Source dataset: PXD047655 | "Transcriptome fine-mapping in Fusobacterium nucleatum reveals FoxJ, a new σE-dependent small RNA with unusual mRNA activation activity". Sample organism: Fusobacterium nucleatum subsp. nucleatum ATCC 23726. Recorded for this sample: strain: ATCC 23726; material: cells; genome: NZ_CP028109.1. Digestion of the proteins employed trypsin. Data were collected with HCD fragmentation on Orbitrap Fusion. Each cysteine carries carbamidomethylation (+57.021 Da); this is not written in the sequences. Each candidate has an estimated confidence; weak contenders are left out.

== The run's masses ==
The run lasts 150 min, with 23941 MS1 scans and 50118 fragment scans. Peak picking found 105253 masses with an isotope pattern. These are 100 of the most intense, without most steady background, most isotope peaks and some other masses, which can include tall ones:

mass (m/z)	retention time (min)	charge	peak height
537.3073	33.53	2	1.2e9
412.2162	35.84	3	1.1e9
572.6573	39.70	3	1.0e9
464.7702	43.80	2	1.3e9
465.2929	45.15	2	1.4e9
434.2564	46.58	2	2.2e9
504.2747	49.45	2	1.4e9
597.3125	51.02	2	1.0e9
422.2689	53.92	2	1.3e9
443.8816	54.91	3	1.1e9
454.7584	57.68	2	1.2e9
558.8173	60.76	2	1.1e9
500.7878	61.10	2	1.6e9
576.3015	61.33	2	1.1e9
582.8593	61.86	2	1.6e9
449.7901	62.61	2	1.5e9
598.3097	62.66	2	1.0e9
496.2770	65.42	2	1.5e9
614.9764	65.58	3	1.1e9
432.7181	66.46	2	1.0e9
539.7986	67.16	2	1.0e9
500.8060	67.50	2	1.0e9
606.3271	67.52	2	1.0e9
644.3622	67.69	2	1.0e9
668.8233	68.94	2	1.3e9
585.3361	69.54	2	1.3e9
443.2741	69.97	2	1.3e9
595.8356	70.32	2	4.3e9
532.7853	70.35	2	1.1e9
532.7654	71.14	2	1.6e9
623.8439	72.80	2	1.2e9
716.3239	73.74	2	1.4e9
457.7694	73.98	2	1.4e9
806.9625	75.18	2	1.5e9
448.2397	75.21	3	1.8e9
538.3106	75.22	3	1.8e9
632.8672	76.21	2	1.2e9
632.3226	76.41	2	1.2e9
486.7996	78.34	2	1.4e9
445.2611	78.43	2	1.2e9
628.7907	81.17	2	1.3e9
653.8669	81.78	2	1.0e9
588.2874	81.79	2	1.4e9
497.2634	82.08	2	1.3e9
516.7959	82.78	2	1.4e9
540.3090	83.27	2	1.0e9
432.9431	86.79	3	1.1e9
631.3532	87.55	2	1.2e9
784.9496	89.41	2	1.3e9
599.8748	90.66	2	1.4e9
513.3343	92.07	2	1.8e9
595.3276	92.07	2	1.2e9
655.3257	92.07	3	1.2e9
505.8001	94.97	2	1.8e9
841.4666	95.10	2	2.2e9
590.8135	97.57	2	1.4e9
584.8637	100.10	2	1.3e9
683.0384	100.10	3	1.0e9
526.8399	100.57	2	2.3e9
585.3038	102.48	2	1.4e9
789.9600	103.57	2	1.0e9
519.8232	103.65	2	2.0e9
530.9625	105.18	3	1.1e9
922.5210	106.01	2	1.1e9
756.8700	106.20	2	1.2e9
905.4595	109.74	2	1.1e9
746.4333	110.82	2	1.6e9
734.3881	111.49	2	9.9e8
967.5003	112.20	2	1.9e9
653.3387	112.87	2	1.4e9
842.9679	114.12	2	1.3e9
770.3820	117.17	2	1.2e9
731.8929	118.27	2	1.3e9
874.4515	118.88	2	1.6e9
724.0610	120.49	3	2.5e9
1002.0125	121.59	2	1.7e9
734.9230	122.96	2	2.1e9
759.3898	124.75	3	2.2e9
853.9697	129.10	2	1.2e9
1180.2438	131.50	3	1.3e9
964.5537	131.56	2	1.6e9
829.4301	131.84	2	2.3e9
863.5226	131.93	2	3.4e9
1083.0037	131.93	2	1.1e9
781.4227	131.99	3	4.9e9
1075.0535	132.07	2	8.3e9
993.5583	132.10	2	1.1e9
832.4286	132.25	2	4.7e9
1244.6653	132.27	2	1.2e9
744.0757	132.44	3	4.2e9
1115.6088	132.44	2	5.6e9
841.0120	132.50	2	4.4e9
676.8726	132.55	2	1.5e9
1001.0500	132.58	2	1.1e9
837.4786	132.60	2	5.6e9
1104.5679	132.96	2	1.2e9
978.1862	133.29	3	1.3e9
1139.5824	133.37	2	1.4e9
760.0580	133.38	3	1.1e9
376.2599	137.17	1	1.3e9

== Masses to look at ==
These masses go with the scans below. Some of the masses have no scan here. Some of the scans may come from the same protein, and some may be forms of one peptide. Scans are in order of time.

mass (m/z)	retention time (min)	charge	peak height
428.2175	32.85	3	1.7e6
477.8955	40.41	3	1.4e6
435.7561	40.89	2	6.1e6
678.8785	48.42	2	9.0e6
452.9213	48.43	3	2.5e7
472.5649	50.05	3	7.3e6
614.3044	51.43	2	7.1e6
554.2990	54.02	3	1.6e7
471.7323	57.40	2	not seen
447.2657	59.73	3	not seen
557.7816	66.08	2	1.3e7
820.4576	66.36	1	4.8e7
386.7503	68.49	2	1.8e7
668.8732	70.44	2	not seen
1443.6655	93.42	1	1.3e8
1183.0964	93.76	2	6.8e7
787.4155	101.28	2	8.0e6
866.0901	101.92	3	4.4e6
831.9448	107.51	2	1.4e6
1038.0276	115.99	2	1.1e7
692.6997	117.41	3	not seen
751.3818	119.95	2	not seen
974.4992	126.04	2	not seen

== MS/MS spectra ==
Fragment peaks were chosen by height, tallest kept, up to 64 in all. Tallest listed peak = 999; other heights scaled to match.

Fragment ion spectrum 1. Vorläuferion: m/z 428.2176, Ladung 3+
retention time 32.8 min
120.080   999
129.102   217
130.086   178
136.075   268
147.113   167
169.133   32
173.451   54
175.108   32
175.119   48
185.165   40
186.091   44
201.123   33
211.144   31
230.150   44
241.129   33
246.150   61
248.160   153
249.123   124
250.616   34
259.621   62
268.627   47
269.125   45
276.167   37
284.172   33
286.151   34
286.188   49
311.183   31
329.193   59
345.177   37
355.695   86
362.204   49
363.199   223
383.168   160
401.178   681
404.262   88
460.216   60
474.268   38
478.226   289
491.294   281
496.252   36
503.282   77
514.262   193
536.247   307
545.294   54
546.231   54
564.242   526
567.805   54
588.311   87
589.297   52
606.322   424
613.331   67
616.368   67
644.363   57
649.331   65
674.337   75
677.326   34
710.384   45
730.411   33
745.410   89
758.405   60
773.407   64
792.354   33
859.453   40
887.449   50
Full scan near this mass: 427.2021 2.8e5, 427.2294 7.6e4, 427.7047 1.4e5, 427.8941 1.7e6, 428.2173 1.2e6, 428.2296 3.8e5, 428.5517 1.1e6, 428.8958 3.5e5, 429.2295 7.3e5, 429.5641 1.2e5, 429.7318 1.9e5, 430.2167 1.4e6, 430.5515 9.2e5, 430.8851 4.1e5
Peak annotations: 147.113 (y1 +K) | 404.262 (y3 +TR) | 491.294 (y4 +S) | 246.150 (y4²⁺) | 606.322 (y5 +D) | 286.151 (b2 +ER) | 401.178 (b3 +D) | 564.242 (b4 +Y) | 677.326 (b5 +I) | 792.354 (b6 +D) | 129.102 (y1-H2O) | 130.086 (y1-NH3) | 286.188 (y2-NH3) | 474.268 (y4-NH3) | 588.311 (y5-H2O) | 589.297 (y5-NH3) | 269.125 (b2-NH3) | 383.168 (b3-H2O) | 546.231 (b4-H2O) | 536.247 (a4) | 649.331 (a5) | 460.216 (int(DSTR)) | 136.075 (Y immonium)
Putative IDs:
#1 ERDYIDSTRK (near certain)

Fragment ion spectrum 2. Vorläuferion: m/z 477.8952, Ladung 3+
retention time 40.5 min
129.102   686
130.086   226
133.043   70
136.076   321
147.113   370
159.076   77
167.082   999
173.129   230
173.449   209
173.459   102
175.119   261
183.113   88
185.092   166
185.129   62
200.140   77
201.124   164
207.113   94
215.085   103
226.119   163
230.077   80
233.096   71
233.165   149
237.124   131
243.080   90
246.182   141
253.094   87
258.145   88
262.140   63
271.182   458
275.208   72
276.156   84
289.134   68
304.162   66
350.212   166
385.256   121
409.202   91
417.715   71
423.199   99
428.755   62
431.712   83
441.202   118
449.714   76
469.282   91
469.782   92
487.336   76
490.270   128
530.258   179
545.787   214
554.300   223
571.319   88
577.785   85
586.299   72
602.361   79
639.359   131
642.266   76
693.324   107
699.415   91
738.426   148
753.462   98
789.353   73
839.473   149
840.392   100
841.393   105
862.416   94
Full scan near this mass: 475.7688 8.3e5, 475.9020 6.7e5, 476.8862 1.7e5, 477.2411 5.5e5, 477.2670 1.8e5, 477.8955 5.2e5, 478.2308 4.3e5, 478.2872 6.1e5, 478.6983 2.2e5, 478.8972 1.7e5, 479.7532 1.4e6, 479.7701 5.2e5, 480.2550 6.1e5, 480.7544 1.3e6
Peak annotations: 147.113 (y1 +K) | 246.182 (y2 +V) | 586.299 (y9²⁺) | 129.102 (y1-H2O) | 130.086 (y1-NH3) | 554.300 (y9-CH4SO²⁺) | 577.785 (y9-NH3²⁺) | 243.080 (b2-H2O) | 642.266 (b5-H2O) | 233.096 (a2)
Putative IDs:
#1 EMQDRIEM(ox)HVK (very likely)

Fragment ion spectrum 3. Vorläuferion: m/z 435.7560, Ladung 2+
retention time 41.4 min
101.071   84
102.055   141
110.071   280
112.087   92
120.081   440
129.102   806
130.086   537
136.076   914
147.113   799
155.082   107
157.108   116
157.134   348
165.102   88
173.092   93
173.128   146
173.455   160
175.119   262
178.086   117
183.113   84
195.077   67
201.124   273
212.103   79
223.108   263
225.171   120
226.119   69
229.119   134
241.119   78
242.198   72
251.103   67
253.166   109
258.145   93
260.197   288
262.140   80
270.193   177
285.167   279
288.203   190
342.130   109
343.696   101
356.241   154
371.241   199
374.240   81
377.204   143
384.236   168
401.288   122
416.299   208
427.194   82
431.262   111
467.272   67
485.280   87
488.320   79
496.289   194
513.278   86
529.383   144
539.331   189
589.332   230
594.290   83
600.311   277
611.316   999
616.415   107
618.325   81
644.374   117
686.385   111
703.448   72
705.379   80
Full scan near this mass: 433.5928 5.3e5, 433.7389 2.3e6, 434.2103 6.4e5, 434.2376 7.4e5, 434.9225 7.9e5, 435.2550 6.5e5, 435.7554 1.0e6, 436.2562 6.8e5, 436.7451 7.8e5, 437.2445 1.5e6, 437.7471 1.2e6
Peak annotations: 147.113 (y1 +K) | 260.197 (y2 +L) | 270.193 (b2 +RI) | 496.289 (b4 +PE) | 611.316 (b5 +D) | 129.102 (y1-H2O) | 130.086 (y1-NH3) | 253.166 (b2-NH3) | 594.290 (b5-NH3) | 242.198 (a2) | 342.130 (int(PED)) | 102.055 (E immonium) | 112.087 (R-NH3 immonium)
Putative IDs:
#1 RIPEDLK (very likely)

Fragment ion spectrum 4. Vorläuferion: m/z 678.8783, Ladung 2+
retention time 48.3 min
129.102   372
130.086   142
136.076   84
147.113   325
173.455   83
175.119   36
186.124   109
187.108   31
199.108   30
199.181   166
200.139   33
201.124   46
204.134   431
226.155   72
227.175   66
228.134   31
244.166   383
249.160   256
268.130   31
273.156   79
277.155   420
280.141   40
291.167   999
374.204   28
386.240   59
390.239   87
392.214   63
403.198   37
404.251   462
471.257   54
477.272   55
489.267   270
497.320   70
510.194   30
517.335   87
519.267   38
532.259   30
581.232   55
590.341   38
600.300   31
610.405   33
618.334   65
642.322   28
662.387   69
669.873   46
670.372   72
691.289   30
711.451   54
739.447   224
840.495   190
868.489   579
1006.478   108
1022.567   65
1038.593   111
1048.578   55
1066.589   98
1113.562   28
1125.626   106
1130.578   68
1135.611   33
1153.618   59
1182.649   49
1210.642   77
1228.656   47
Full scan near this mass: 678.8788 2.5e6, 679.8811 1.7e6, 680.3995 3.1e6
Peak annotations: 147.113 (y1 +K) | 204.134 (y2 +G) | 291.167 (y3 +S) | 392.214 (y4 +T) | 489.267 (y5 +P) | 1130.578 (y10) | 227.175 (b2 +LI) | 497.320 (b4 +NR) | 610.405 (b5 +L) | 739.447 (b6 +E) | 868.489 (b7 +E) | 1066.589 (b9 +PT) | 1153.618 (b10 +S) | 1210.642 (b11 +G) | 129.102 (y1-H2O) | 130.086 (y1-NH3) | 186.124 (y2-H2O) | 187.108 (y2-NH3) | 273.156 (y3-H2O) | 374.204 (y4-H2O) | 471.257 (y5-H2O) | 600.300 (y6-H2O) | 1113.562 (y10-NH3) | 1048.578 (b9-H2O) | 1135.611 (b10-H2O) | 199.181 (a2) | 711.451 (a6) | 840.495 (a7) | 1038.593 (a9) | 1125.626 (a10) | 1182.649 (a11) | 669.873 (p-H2O²⁺) | 199.108 (int(PT)) | 200.139 (int(IN-CO)) | 228.134 (int(IN)) | 670.372 (p-H2O²⁺ 13C)
Putative IDs:
#1 LINRLEEPTSGK (near certain)

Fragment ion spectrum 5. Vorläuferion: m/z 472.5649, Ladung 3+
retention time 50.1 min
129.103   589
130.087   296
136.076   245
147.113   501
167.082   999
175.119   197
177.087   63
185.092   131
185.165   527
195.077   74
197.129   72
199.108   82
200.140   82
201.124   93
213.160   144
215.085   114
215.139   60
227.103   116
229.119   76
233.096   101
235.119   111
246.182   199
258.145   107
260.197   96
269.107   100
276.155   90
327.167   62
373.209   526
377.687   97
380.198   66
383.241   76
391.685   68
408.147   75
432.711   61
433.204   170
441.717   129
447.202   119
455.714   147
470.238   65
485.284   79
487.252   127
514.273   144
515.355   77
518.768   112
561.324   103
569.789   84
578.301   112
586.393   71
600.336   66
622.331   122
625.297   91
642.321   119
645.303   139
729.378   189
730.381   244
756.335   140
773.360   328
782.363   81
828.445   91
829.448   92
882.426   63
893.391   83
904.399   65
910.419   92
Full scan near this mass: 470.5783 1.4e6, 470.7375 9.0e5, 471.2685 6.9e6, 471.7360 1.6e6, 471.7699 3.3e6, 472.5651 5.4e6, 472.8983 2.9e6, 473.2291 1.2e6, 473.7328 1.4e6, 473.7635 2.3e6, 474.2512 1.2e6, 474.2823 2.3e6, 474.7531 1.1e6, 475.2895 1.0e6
Relative to scan 2, the neutral mass is about 15.99 Da lighter. Shared peaks include scan 2's y1 and y2. Shifted by that mass, divided by the ion's charge: that scan's y9²⁺ to 578.301.
Peak annotations: 147.113 (y1 +K) | 246.182 (y2 +V) | 383.241 (y3 +H) | 578.301 (y9²⁺) | 773.360 (b6) | 129.103 (y1-H2O) | 130.087 (y1-NH3) | 569.789 (y9-NH3²⁺) | 756.335 (b6-NH3) | 233.096 (a2)
Putative IDs:
#1 EMQDRIEMHVK (near certain)

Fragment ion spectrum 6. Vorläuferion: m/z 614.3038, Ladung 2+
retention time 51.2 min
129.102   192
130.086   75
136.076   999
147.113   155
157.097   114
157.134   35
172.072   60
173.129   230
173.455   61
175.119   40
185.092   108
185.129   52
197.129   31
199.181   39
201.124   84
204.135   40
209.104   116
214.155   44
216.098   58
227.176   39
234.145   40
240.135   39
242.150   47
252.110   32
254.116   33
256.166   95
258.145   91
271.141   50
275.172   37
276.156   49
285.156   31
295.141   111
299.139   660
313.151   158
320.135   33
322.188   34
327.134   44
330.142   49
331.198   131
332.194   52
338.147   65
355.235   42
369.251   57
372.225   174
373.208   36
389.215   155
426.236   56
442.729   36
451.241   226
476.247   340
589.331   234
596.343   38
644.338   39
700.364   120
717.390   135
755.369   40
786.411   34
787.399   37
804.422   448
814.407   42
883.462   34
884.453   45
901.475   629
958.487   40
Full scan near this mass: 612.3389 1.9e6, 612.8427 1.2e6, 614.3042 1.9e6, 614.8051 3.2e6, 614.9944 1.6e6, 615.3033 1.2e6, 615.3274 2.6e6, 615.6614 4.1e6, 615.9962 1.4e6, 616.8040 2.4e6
Peak annotations: 147.113 (y1 +K) | 275.172 (y2 +Q) | 332.194 (y3 +G) | 389.215 (y4 +G) | 476.247 (y5 +S) | 589.331 (y6 +L) | 717.390 (y7 +Q) | 804.422 (y8 +S) | 901.475 (y9 +P) | 451.241 (y9²⁺) | 327.134 (b2 +YY) | 129.102 (y1-H2O) | 130.086 (y1-NH3) | 258.145 (y2-NH3) | 700.364 (y7-NH3) | 786.411 (y8-H2O) | 787.399 (y8-NH3) | 883.462 (y9-H2O) | 884.453 (y9-NH3) | 442.729 (y9-NH3²⁺) | 299.139 (a2) | 157.097 (int(PS-CO)) | 173.129 (int(LS-CO)) | 185.092 (int(PS)) | 201.124 (int(LS)) | 214.155 (int(QL-CO)) | 216.098 (int(SQ)) | 242.150 (int(QL)) | 295.141 (int(PSQ-H2O)) | 313.151 (int(PSQ)) | 330.142 (int(SGGQ)) | 426.236 (int(PSQL)) | 136.076 (Y immonium)
Putative IDs:
#1 YYPSQLSGGQK (near certain)

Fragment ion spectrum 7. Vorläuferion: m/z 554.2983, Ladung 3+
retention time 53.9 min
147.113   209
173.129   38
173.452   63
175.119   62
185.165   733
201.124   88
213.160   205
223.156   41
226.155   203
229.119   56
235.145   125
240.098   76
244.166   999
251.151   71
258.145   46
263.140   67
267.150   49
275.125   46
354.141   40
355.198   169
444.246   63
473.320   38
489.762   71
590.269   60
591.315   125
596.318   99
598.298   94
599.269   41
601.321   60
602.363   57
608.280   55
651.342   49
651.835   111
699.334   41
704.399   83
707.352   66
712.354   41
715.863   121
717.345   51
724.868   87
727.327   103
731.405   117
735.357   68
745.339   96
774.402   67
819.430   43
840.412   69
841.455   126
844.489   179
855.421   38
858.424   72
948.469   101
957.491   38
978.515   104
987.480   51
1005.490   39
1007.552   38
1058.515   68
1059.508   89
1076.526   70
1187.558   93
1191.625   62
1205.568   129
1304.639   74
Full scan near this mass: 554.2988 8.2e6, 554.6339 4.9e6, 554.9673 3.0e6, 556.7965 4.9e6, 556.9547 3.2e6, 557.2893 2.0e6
Peak annotations: 147.113 (y1 +K) | 244.166 (y2 +P) | 444.246 (y4 +AE) | 591.315 (y5 +F) | 704.399 (y6 +I) | 841.455 (y7 +H) | 978.515 (y8 +H) | 489.762 (y8²⁺) | 1191.625 (y11 +GGV) | 596.318 (y11²⁺) | 724.868 (y13²⁺ +EQ) | 774.402 (y14²⁺ +V) | 213.160 (b2 +IV) | 957.491 (b9) | 226.155 (y2-H2O) | 355.198 (y3-H2O) | 651.342 (y12-H2O²⁺) | 651.835 (y12-NH3²⁺) | 715.863 (y13-H2O²⁺) | 185.165 (a2) | 201.124 (int(VE-CO)) | 223.156 (int(HI-CO)) | 229.119 (int(VE)) | 251.151 (int(HI)) | 275.125 (int(HH))
Putative IDs:
#1 IVEQGGVHHIFAEPK (near certain)

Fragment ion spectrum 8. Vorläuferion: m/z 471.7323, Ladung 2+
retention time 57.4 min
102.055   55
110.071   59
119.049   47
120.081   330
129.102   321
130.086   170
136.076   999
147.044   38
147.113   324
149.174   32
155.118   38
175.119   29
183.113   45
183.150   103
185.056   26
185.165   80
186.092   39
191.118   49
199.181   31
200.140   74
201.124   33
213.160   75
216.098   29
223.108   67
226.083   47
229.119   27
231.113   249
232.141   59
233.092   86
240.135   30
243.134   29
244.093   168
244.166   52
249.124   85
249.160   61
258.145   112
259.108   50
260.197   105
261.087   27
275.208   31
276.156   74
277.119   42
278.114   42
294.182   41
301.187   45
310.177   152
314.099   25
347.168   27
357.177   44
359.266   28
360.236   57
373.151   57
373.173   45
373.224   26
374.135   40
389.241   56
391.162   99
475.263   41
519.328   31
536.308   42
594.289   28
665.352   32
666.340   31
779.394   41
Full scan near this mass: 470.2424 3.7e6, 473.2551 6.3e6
Peak annotations: 147.113 (y1 +K) | 276.156 (y2 +E) | 389.241 (y3 +L) | 536.308 (y4 +F) | 665.352 (y5 +E) | 779.394 (y6 +N) | 278.114 (b2 +YN) | 129.102 (y1-H2O) | 130.086 (y1-NH3) | 258.145 (y2-H2O) | 261.087 (b2-NH3) | 216.098 (int(NE-CO)) | 226.083 (int(NE-H2O)) | 243.134 (int(LE)) | 244.093 (int(NE)) | 249.124 (int(EF-CO)) | 259.108 (int(EF-H2O)) | 277.119 (int(EF)) | 373.151 (int(NEF-H2O)) | 391.162 (int(NEF)) | 102.055 (E immonium) | 120.081 (F immonium) | 136.076 (Y immonium)
Putative IDs:
#1 YNEFLEK (near certain)

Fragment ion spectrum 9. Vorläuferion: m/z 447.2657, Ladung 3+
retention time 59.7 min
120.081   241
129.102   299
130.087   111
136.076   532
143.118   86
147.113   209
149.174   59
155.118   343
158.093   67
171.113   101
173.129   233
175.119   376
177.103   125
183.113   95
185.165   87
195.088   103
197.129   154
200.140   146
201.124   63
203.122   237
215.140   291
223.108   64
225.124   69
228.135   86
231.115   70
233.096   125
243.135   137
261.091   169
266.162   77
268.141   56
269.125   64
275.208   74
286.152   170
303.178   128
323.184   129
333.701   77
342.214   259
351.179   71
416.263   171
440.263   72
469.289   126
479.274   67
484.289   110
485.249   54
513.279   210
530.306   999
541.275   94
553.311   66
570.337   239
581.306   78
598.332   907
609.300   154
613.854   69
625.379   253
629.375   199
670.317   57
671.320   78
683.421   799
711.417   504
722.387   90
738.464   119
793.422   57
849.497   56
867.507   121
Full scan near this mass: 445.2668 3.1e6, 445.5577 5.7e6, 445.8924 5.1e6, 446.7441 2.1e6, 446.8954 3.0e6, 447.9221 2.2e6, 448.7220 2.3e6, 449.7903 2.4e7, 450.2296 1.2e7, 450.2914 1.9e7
Peak annotations: 175.119 (y1 +R) | 303.178 (y2 +Q) | 416.263 (y3 +L) | 530.306 (y4 +N) | 629.375 (y5 +V) | 613.854 (y10²⁺) | 484.289 (b4) | 598.332 (b5 +N) | 711.417 (b6 +L) | 158.093 (y1-NH3) | 286.152 (y2-NH3) | 513.279 (y4-NH3) | 581.306 (b5-NH3) | 185.165 (a2) | 570.337 (a5) | 683.421 (a6) | 485.249 (int(VRDN))
Putative IDs:
#1 IVRDNLVNLQR (near certain)

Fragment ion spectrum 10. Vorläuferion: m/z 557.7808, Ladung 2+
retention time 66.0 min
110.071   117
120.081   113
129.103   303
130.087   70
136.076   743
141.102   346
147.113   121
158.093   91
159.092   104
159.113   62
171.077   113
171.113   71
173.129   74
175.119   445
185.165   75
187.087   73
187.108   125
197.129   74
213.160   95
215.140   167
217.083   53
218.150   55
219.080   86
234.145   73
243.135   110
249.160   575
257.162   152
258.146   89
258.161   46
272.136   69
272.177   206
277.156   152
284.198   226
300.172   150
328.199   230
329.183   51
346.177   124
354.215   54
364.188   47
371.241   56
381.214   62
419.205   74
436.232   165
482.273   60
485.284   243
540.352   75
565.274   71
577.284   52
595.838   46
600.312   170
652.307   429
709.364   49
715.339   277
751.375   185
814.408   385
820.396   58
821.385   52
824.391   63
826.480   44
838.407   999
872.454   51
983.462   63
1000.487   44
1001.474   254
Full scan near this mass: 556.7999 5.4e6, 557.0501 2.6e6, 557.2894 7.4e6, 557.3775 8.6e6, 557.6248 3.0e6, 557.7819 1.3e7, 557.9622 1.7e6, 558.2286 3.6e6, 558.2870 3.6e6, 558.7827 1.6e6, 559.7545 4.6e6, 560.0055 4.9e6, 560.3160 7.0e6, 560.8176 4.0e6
Peak annotations: 175.119 (y1 +R) | 436.232 (y3 +FN) | 565.274 (y4 +E) | 652.307 (y5 +S) | 751.375 (y6 +V) | 838.407 (y7 +S) | 1001.474 (y8 +Y) | 277.156 (b2 +IY) | 364.188 (b3 +S) | 158.093 (y1-NH3) | 272.136 (y2-NH3) | 419.205 (y3-NH3) | 820.396 (y7-H2O) | 821.385 (y7-NH3) | 983.462 (y8-H2O) | 346.177 (b3-H2O) | 249.160 (a2) | 159.113 (int(SV-CO)) | 187.108 (int(SV)) | 217.083 (int(SE)) | 120.081 (F immonium) | 136.076 (Y immonium)
Putative IDs:
#1 IYSVSEFNR (near certain)

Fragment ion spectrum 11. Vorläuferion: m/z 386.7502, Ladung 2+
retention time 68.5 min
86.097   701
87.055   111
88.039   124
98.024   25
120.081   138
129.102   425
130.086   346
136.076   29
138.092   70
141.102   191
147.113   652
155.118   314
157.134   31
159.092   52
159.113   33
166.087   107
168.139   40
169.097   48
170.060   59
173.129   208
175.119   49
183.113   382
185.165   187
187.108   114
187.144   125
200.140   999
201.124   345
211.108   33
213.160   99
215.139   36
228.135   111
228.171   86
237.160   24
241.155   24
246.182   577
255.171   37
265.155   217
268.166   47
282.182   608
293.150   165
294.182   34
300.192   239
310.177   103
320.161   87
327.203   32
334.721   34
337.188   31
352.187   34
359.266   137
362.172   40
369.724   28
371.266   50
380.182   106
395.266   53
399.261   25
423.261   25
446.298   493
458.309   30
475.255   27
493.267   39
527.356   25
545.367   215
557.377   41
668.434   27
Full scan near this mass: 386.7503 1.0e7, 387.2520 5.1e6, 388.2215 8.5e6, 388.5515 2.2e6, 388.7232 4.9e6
Peak annotations: 147.113 (y1 +K) | 246.182 (y2 +V) | 359.266 (y3 +L) | 446.298 (y4 +S) | 545.367 (y5 +V) | 228.135 (b2 +NL) | 327.203 (b3 +V) | 129.102 (y1-H2O) | 130.086 (y1-NH3) | 228.171 (y2-H2O) | 215.139 (y4-NH3²⁺) | 527.356 (y5-H2O) | 211.108 (b2-NH3) | 310.177 (b3-NH3) | 87.055 (a1) | 200.140 (a2) | 159.113 (int(VS-CO)) | 169.097 (int(VS-H2O)) | 173.129 (int(SL-CO)) | 183.113 (int(SL-H2O)) | 185.165 (int(LV-CO)) | 187.108 (int(VS)) | 201.124 (int(SL)) | 213.160 (int(LV)) | 282.182 (int(LVS-H2O)) | 300.192 (int(LVS)) | 399.261 (int(VSLV)) | 86.097 (L/I immonium)
Putative IDs:
#1 NLVSLVK (near certain)

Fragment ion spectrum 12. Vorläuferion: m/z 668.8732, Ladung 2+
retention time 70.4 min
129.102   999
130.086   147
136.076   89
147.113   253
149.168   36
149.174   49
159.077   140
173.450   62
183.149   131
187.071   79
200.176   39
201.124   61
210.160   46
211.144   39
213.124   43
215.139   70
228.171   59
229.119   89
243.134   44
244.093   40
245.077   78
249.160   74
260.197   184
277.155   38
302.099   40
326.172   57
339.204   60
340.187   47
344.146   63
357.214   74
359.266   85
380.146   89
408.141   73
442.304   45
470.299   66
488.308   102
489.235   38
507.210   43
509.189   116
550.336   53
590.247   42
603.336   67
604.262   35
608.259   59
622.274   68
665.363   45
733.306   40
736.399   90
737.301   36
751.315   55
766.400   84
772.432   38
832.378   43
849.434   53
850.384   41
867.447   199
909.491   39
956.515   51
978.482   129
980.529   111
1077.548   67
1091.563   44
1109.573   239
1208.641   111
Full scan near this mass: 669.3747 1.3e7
Peak annotations: 147.113 (y1 +K) | 260.197 (y2 +L) | 359.266 (y3 +V) | 488.308 (y4 +E) | 603.336 (y5 +D) | 766.400 (y6 +Y) | 867.447 (y7 +T) | 980.529 (y8 +I) | 1109.573 (y9 +E) | 1208.641 (y10 +V) | 228.171 (b2 +KV) | 357.214 (b3 +E) | 470.299 (b4 +I) | 849.434 (b7 +TYD) | 978.482 (b8 +E) | 1077.548 (b9 +V) | 129.102 (y1-H2O) | 130.086 (y1-NH3) | 1091.563 (y9-H2O) | 210.160 (b2-H2O) | 211.144 (b2-NH3) | 339.204 (b3-H2O) | 340.187 (b3-NH3) | 200.176 (a2) | 442.304 (a4) | 201.124 (int(VE-CO)) | 215.139 (int(IT)) | 229.119 (int(VE)) | 243.134 (int(EI)) | 245.077 (int(DE)) | 344.146 (int(DEV)) | 380.146 (int(TYD)) | 408.141 (int(YDE)) | 507.210 (int(YDEV)) | 509.189 (int(TYDE)) | 136.076 (Y immonium)
Putative IDs:
#1 KVEITYDEVLK (near certain)
Likely co-fragmented peptide: DAGDELADFAGKK, 2+, precursor 668.82. Ions: 187.071 (b2) | 244.093 (b3) | 550.336 (y5) | 665.363 (y6) | 736.399 (y7)

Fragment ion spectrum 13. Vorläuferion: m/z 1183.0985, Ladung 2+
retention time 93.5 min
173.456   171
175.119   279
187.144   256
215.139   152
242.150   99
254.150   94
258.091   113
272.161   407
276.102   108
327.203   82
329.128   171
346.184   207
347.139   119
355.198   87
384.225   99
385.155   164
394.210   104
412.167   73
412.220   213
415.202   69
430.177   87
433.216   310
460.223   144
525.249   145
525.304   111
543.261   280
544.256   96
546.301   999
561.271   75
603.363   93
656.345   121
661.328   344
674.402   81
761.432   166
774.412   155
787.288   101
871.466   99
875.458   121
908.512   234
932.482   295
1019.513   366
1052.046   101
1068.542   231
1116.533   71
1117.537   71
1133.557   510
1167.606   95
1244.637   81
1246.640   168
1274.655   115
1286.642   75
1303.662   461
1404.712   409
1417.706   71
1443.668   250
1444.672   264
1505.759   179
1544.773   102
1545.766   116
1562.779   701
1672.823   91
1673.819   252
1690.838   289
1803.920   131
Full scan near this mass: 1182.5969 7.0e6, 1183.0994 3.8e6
Peak annotations: none made
Putative IDs: no peptide assigned
Part of the spectrum fits: TIGMSALQGTTGLNSGTIDLSGNR, 2+, precursor 1182.60. Ions: 175.119 (y1) | 215.139 (b2) | 272.161 (b3) | 346.184 (y3) | 433.216 (y4) | 546.301 (y5) | 561.271 (b6) | 661.328 (y6) | 774.412 (y7) | 875.458 (y8) | 932.482 (y9) | 1019.513 (y10) | 1133.557 (y11) | 1246.640 (y12) | 1303.662 (y13) | 1404.712 (y14) | 1505.759 (y15) | 1562.779 (y16) | 1690.838 (y17) | 1803.920 (y18)

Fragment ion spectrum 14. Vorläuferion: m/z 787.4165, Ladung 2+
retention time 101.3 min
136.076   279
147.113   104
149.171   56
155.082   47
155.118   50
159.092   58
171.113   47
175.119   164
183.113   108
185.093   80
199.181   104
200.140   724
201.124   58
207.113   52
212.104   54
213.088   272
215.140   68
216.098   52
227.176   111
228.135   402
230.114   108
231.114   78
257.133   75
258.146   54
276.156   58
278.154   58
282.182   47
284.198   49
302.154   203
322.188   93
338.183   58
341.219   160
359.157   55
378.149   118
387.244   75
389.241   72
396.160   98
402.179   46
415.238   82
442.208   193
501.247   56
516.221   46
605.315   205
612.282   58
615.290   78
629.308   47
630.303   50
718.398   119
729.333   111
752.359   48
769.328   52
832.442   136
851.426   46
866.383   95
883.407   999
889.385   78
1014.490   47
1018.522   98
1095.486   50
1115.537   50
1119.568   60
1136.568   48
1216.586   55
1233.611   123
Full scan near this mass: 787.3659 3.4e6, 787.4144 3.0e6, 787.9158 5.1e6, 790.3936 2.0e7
Peak annotations: 147.113 (y1 +K) | 276.156 (y2 +E) | 389.241 (y3 +I) | 605.315 (y5 +SE) | 718.398 (y6 +I) | 832.442 (y7 +N) | 1018.522 (y8 +W) | 1119.568 (y9 +T) | 1233.611 (y10 +N) | 228.135 (b2 +NL) | 341.219 (b3 +I) | 258.146 (y2-H2O) | 1216.586 (y10-NH3) | 200.140 (a2) | 402.179 (int(NTW)) | 516.221 (int(NTWN)) | 159.092 (W immonium)
Putative IDs:
#1 NLINTWNISEIEK (near certain)
Likely co-fragmented peptide: IGMILTQEFDDPDPGNNYYR, 3+, precursor 786.70. Ions: 171.113 (b2) | 175.119 (y1) | 302.154 (b3) | 338.183 (y2) | 415.238 (b4) | 501.247 (y3) | 615.290 (y4) | 729.333 (y5) | 883.407 (y7) | 1095.486 (y9)

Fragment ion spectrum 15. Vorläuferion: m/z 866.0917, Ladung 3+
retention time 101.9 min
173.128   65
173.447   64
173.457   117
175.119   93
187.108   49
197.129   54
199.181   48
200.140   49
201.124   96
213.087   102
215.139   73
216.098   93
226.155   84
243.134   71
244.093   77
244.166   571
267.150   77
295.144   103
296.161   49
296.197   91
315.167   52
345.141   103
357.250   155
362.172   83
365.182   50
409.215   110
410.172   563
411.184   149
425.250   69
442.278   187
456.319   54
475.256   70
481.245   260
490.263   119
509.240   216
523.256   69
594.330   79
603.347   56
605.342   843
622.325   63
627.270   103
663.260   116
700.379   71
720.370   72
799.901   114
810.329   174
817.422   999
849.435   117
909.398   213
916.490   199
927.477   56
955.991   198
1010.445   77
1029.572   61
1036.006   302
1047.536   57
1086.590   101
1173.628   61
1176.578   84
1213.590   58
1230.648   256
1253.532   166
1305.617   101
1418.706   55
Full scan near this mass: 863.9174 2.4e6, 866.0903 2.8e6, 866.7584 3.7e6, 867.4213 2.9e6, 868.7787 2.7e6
Peak annotations: 175.119 (y1 +R) | 442.278 (y4 +PLG) | 605.342 (y5 +Y) | 720.370 (y6 +D) | 817.422 (y7 +P) | 409.215 (y7²⁺) | 916.490 (y8 +V) | 1029.572 (y9 +L) | 1086.590 (y10 +G) | 1173.628 (y11 +S) | 1230.648 (y12 +G) | 663.260 (b5) | 810.329 (b6 +F) | 909.398 (b7 +V) | 1010.445 (b8 +T) | 1253.532 (b10 +NE) | 627.270 (b10²⁺) | 425.250 (y4-NH3) | 173.128 (int(VT-CO)) | 197.129 (int(VP)) | 201.124 (int(VT)) | 213.087 (int(PD)) | 215.139 (int(EI-CO)) | 216.098 (int(TN)) | 243.134 (int(EI)) | 244.093 (int(NE)) | 315.167 (int(VTN)) | 345.141 (int(TNE))
Putative IDs:
#1 KCDCVFVTNEIGSGLVPDYPLGR (near certain)

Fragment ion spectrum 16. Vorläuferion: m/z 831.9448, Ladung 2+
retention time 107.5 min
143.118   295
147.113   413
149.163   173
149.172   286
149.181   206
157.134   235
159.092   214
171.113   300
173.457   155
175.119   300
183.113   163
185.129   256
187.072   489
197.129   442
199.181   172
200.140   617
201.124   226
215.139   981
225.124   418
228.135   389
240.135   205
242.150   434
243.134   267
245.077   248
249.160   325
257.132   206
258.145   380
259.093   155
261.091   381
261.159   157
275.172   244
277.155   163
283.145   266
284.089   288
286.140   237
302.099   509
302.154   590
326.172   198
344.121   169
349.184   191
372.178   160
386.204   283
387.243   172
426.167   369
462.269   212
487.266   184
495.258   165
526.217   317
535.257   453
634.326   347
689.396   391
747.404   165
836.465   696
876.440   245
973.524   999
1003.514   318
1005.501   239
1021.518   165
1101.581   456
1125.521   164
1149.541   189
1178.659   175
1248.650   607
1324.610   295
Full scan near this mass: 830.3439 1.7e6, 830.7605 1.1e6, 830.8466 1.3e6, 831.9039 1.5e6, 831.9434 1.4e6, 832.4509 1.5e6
Peak annotations: 175.119 (y1 +R) | 349.184 (y3 +SS) | 462.269 (y4 +L) | 689.396 (y6 +NL) | 836.465 (y7 +F) | 973.524 (y8 +H) | 487.266 (y8²⁺) | 1101.581 (y9 +Q) | 1248.650 (y10 +F) | 171.113 (b2 +IG) | 302.154 (b3 +M) | 143.118 (a2)
Putative IDs:
#1 IGMIFQHFNLLSSR (near certain)
Likely co-fragmented peptide: ELGEDLEEIVMEQK, 2+, precursor 831.40. Ions: 147.113 (y1) | 243.134 (b2) | 275.172 (y2) | 535.257 (y4) | 634.326 (y5) | 747.404 (y6) | 1005.501 (y8)

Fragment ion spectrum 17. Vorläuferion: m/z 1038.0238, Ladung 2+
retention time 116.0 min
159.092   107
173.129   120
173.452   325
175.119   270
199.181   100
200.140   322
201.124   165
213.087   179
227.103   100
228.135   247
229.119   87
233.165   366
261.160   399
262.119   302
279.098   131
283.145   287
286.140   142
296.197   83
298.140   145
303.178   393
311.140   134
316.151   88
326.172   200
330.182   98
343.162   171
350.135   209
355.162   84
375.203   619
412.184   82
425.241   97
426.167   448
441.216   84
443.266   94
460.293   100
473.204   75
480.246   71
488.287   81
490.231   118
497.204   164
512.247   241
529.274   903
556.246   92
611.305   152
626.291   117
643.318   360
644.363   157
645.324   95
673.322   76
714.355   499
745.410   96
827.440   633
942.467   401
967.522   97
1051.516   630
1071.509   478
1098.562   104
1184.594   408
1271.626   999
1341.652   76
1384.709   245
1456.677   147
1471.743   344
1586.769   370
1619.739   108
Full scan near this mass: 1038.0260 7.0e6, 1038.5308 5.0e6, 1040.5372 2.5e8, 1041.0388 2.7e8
Peak annotations: 175.119 (y1 +R) | 303.178 (y2 +Q) | 529.274 (y4 +PE) | 643.318 (y5 +N) | 714.355 (y6 +A) | 827.440 (y7 +I) | 942.467 (y8 +D) | 1071.509 (y9 +E) | 1184.594 (y10 +L) | 1271.626 (y11 +S) | 1384.709 (y12 +L) | 1471.743 (y13 +S) | 1586.769 (y14 +D) | 261.160 (b2 +IF) | 375.203 (b3 +N) | 488.287 (b4 +I) | 512.247 (y4-NH3) | 626.291 (y5-NH3) | 673.322 (b6-NH3) | 233.165 (a2) | 460.293 (a4) | 173.129 (int(SL-CO)) | 200.140 (int(NI-CO)) | 201.124 (int(SL)) | 227.103 (int(PE)) | 228.135 (int(NI)) | 229.119 (int(ID)) | 262.119 (int(FN)) | 298.140 (int(IDS-H2O)) | 316.151 (int(IDS)) | 343.162 (int(NID)) | 355.162 (int(PEQ)) | 412.184 (int(ANPE)) | 490.231 (int(FNID))
Putative IDs:
#1 IFNIDSLSLEDIANPEQR as its M+1 isotope (very likely)

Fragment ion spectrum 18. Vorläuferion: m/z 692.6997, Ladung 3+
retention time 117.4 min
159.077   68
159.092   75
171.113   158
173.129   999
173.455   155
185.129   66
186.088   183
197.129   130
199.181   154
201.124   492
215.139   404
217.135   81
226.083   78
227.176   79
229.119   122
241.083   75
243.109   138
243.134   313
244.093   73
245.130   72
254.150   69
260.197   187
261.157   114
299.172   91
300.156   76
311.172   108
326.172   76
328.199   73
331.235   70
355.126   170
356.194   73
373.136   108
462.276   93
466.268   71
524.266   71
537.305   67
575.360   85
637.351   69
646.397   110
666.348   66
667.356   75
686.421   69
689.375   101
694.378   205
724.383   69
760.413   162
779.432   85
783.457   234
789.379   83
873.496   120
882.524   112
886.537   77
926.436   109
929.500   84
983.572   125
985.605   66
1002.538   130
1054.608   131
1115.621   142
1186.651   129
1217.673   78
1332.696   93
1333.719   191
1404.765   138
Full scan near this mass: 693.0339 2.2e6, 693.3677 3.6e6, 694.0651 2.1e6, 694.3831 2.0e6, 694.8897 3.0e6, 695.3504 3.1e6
Peak annotations: 689.375 (y5) | 760.413 (y6 +A) | 873.496 (y7 +I) | 1002.538 (y8 +E) | 1115.621 (y9 +L) | 1186.651 (y10 +A) | 1333.719 (y11 +F) | 1404.765 (y12 +A) | 201.124 (b2 +TV) | 694.378 (y12-NH3²⁺) | 173.129 (a2) | 355.126 (int(EEN-H2O)) | 373.136 (int(EEN)) | 159.092 (W immonium)
Putative IDs:
#1 TVEENVAFALEIANWNKK (near certain)
Likely co-fragmented peptide: IGQGIEFDYATVHAIMAIK, 3+, precursor 693.03. Ions: 171.113 (b2) | 260.197 (y2) | 299.172 (b3) | 331.235 (y3) | 356.194 (b4) | 462.276 (y4) | 575.360 (y5) | 646.397 (y6) | 783.457 (y7) | 882.524 (y8) | 983.572 (y9) | 1054.608 (y10) | 1217.673 (y11) | 1332.696 (y12)

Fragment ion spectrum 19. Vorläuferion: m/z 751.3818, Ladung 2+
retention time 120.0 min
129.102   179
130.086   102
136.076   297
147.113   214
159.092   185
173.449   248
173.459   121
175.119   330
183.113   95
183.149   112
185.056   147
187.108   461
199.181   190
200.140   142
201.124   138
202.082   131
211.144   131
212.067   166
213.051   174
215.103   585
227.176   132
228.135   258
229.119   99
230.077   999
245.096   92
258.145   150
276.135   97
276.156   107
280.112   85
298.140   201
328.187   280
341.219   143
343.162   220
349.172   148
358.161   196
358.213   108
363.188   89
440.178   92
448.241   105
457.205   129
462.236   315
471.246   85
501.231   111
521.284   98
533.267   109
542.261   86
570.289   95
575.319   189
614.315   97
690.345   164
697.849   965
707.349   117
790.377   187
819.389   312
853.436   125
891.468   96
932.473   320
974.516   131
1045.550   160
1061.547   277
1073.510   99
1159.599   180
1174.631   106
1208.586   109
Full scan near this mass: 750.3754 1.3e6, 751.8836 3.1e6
Peak annotations: 147.113 (y1 +K) | 276.156 (y2 +E) | 462.236 (y3 +W) | 575.319 (y4 +L) | 690.345 (y5 +D) | 819.389 (y6 +E) | 932.473 (y7 +I) | 1045.550 (y8 +L) | 1159.599 (y9 +N) | 230.077 (b2 +DN) | 343.162 (b3 +I) | 457.205 (b4 +N) | 570.289 (b5 +L) | 129.102 (y1-H2O) | 130.086 (y1-NH3) | 258.145 (y2-H2O) | 212.067 (b2-H2O) | 213.051 (b2-NH3) | 440.178 (b4-NH3) | 1208.586 (b10-H2O) | 202.082 (a2) | 341.219 (int(INL)) | 358.161 (int(IED)) | 471.246 (int(LIED)) | 159.092 (W immonium)
Putative IDs:
#1 DNINLIEDLWEK (near certain)

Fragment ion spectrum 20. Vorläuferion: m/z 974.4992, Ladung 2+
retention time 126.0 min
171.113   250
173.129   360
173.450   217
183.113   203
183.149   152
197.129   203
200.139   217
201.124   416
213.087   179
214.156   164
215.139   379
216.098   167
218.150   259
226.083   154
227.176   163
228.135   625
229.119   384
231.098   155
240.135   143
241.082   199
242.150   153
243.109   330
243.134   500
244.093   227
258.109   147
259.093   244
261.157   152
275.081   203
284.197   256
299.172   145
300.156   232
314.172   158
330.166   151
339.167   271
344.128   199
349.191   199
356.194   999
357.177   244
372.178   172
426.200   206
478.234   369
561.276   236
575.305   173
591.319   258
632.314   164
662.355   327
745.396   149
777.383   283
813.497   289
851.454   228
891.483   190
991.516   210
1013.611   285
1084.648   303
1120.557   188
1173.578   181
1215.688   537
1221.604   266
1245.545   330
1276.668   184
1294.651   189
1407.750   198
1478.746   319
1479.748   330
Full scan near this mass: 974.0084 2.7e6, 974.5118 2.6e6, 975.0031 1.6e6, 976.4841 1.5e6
Relative to scan 18, the neutral mass is about 128.09 Da lighter. Recurring here: that scan's b2. Shifted by that mass: scan 18's y5 to 561.276 (y4 here), y6 to 632.314 (y5 here), y7 to 745.396 (y6 here), y12 to 1276.668 (y11 here).
Peak annotations: 261.157 (y2 +NK) | 561.276 (y4 +NW) | 632.314 (y5 +A) | 745.396 (y6 +I) | 1276.668 (y11) | 201.124 (b2 +TV) | 330.166 (b3 +E) | 183.113 (b2-H2O) | 173.129 (a2)
Putative IDs:
#1 TVEENVAFALEIANWNK (very likely)
Likely co-fragmented peptide: LNQIGSLTETLDAIEMAK, 2+, precursor 974.01. Ions: 218.150 (y2) | 228.135 (b2) | 349.191 (y3) | 356.194 (b3) | 478.234 (y4) | 591.319 (y5) | 662.355 (y6) | 777.383 (y7) | 991.516 (y9) | 1120.557 (y10) | 1221.604 (y11) | 1478.746 (y14)

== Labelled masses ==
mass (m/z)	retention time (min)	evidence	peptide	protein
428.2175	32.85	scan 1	ERDYIDSTRK	cmk
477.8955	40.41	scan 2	EMQDRIEM(ox)HVK	Bifunctional adenosylcobalamin biosynthesis protein CobU (D5REF4)
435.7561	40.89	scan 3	RIPEDLK	xseA
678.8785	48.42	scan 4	LINRLEEPTSGK	metN
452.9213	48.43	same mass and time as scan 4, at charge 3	LINRLEEPTSGK	metN
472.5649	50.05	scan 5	EMQDRIEMHVK	Bifunctional adenosylcobalamin biosynthesis protein CobU (D5REF4)
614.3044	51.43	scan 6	YYPSQLSGGQK	metN
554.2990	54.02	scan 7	IVEQGGVHHIFAEPK	metN
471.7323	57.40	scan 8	YNEFLEK	cmk
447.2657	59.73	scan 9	IVRDNLVNLQR	cmk
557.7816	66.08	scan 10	IYSVSEFNR	xseA
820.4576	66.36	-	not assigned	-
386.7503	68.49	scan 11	NLVSLVK	Bifunctional adenosylcobalamin biosynthesis protein CobU (D5REF4)
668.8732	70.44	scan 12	KVEITYDEVLK	cmk
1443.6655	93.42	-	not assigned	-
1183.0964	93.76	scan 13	not assigned	-
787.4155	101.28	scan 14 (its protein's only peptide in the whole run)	NLINTWNISEIEK	sbcD (rests on one peptide)
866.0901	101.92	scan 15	KCDCVFVTNEIGSGLVPDYPLGR	Bifunctional adenosylcobalamin biosynthesis protein CobU (D5REF4)
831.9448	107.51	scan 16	IGMIFQHFNLLSSR	metN
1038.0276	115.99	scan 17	IFNIDSLSLEDIANPEQR as its M+1 isotope	corA
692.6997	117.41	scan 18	TVEENVAFALEIANWNKK	metN
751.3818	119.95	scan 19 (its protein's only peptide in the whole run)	DNINLIEDLWEK	Acetyltransferase, GNAT family (D5RCH1) (rests on one peptide)
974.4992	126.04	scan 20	TVEENVAFALEIANWNK	metN

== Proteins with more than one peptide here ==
- Scans 1, 8, 9 and 12: 4 peptides of Cytidylate kinase (cmk, Q8RII8). These scans cover residues 102-112, 153-170 and 174-183 of its 218 residues.
- Scans 2, 5, 11 and 15: 3 peptides of Bifunctional adenosylcobalamin biosynthesis protein CobU (HMPREF0397_1589, D5REF4). These scans cover residues 43-53, 67-73 and 133-155 of its 187 residues.
- Scans 3 and 10: 2 peptides of Exodeoxyribonuclease 7 large subunit (xseA, Q8REN3). These scans cover residues 4-12 and 66-72 of its 404 residues.
- Scans 4, 6, 7, 16, 18 and 20: 6 peptides of Methionine import ATP-binding protein MetN (metN, Q8RFN2). These scans cover residues 47-58, 81-112, 133-143 and 216-230 of its 335 residues.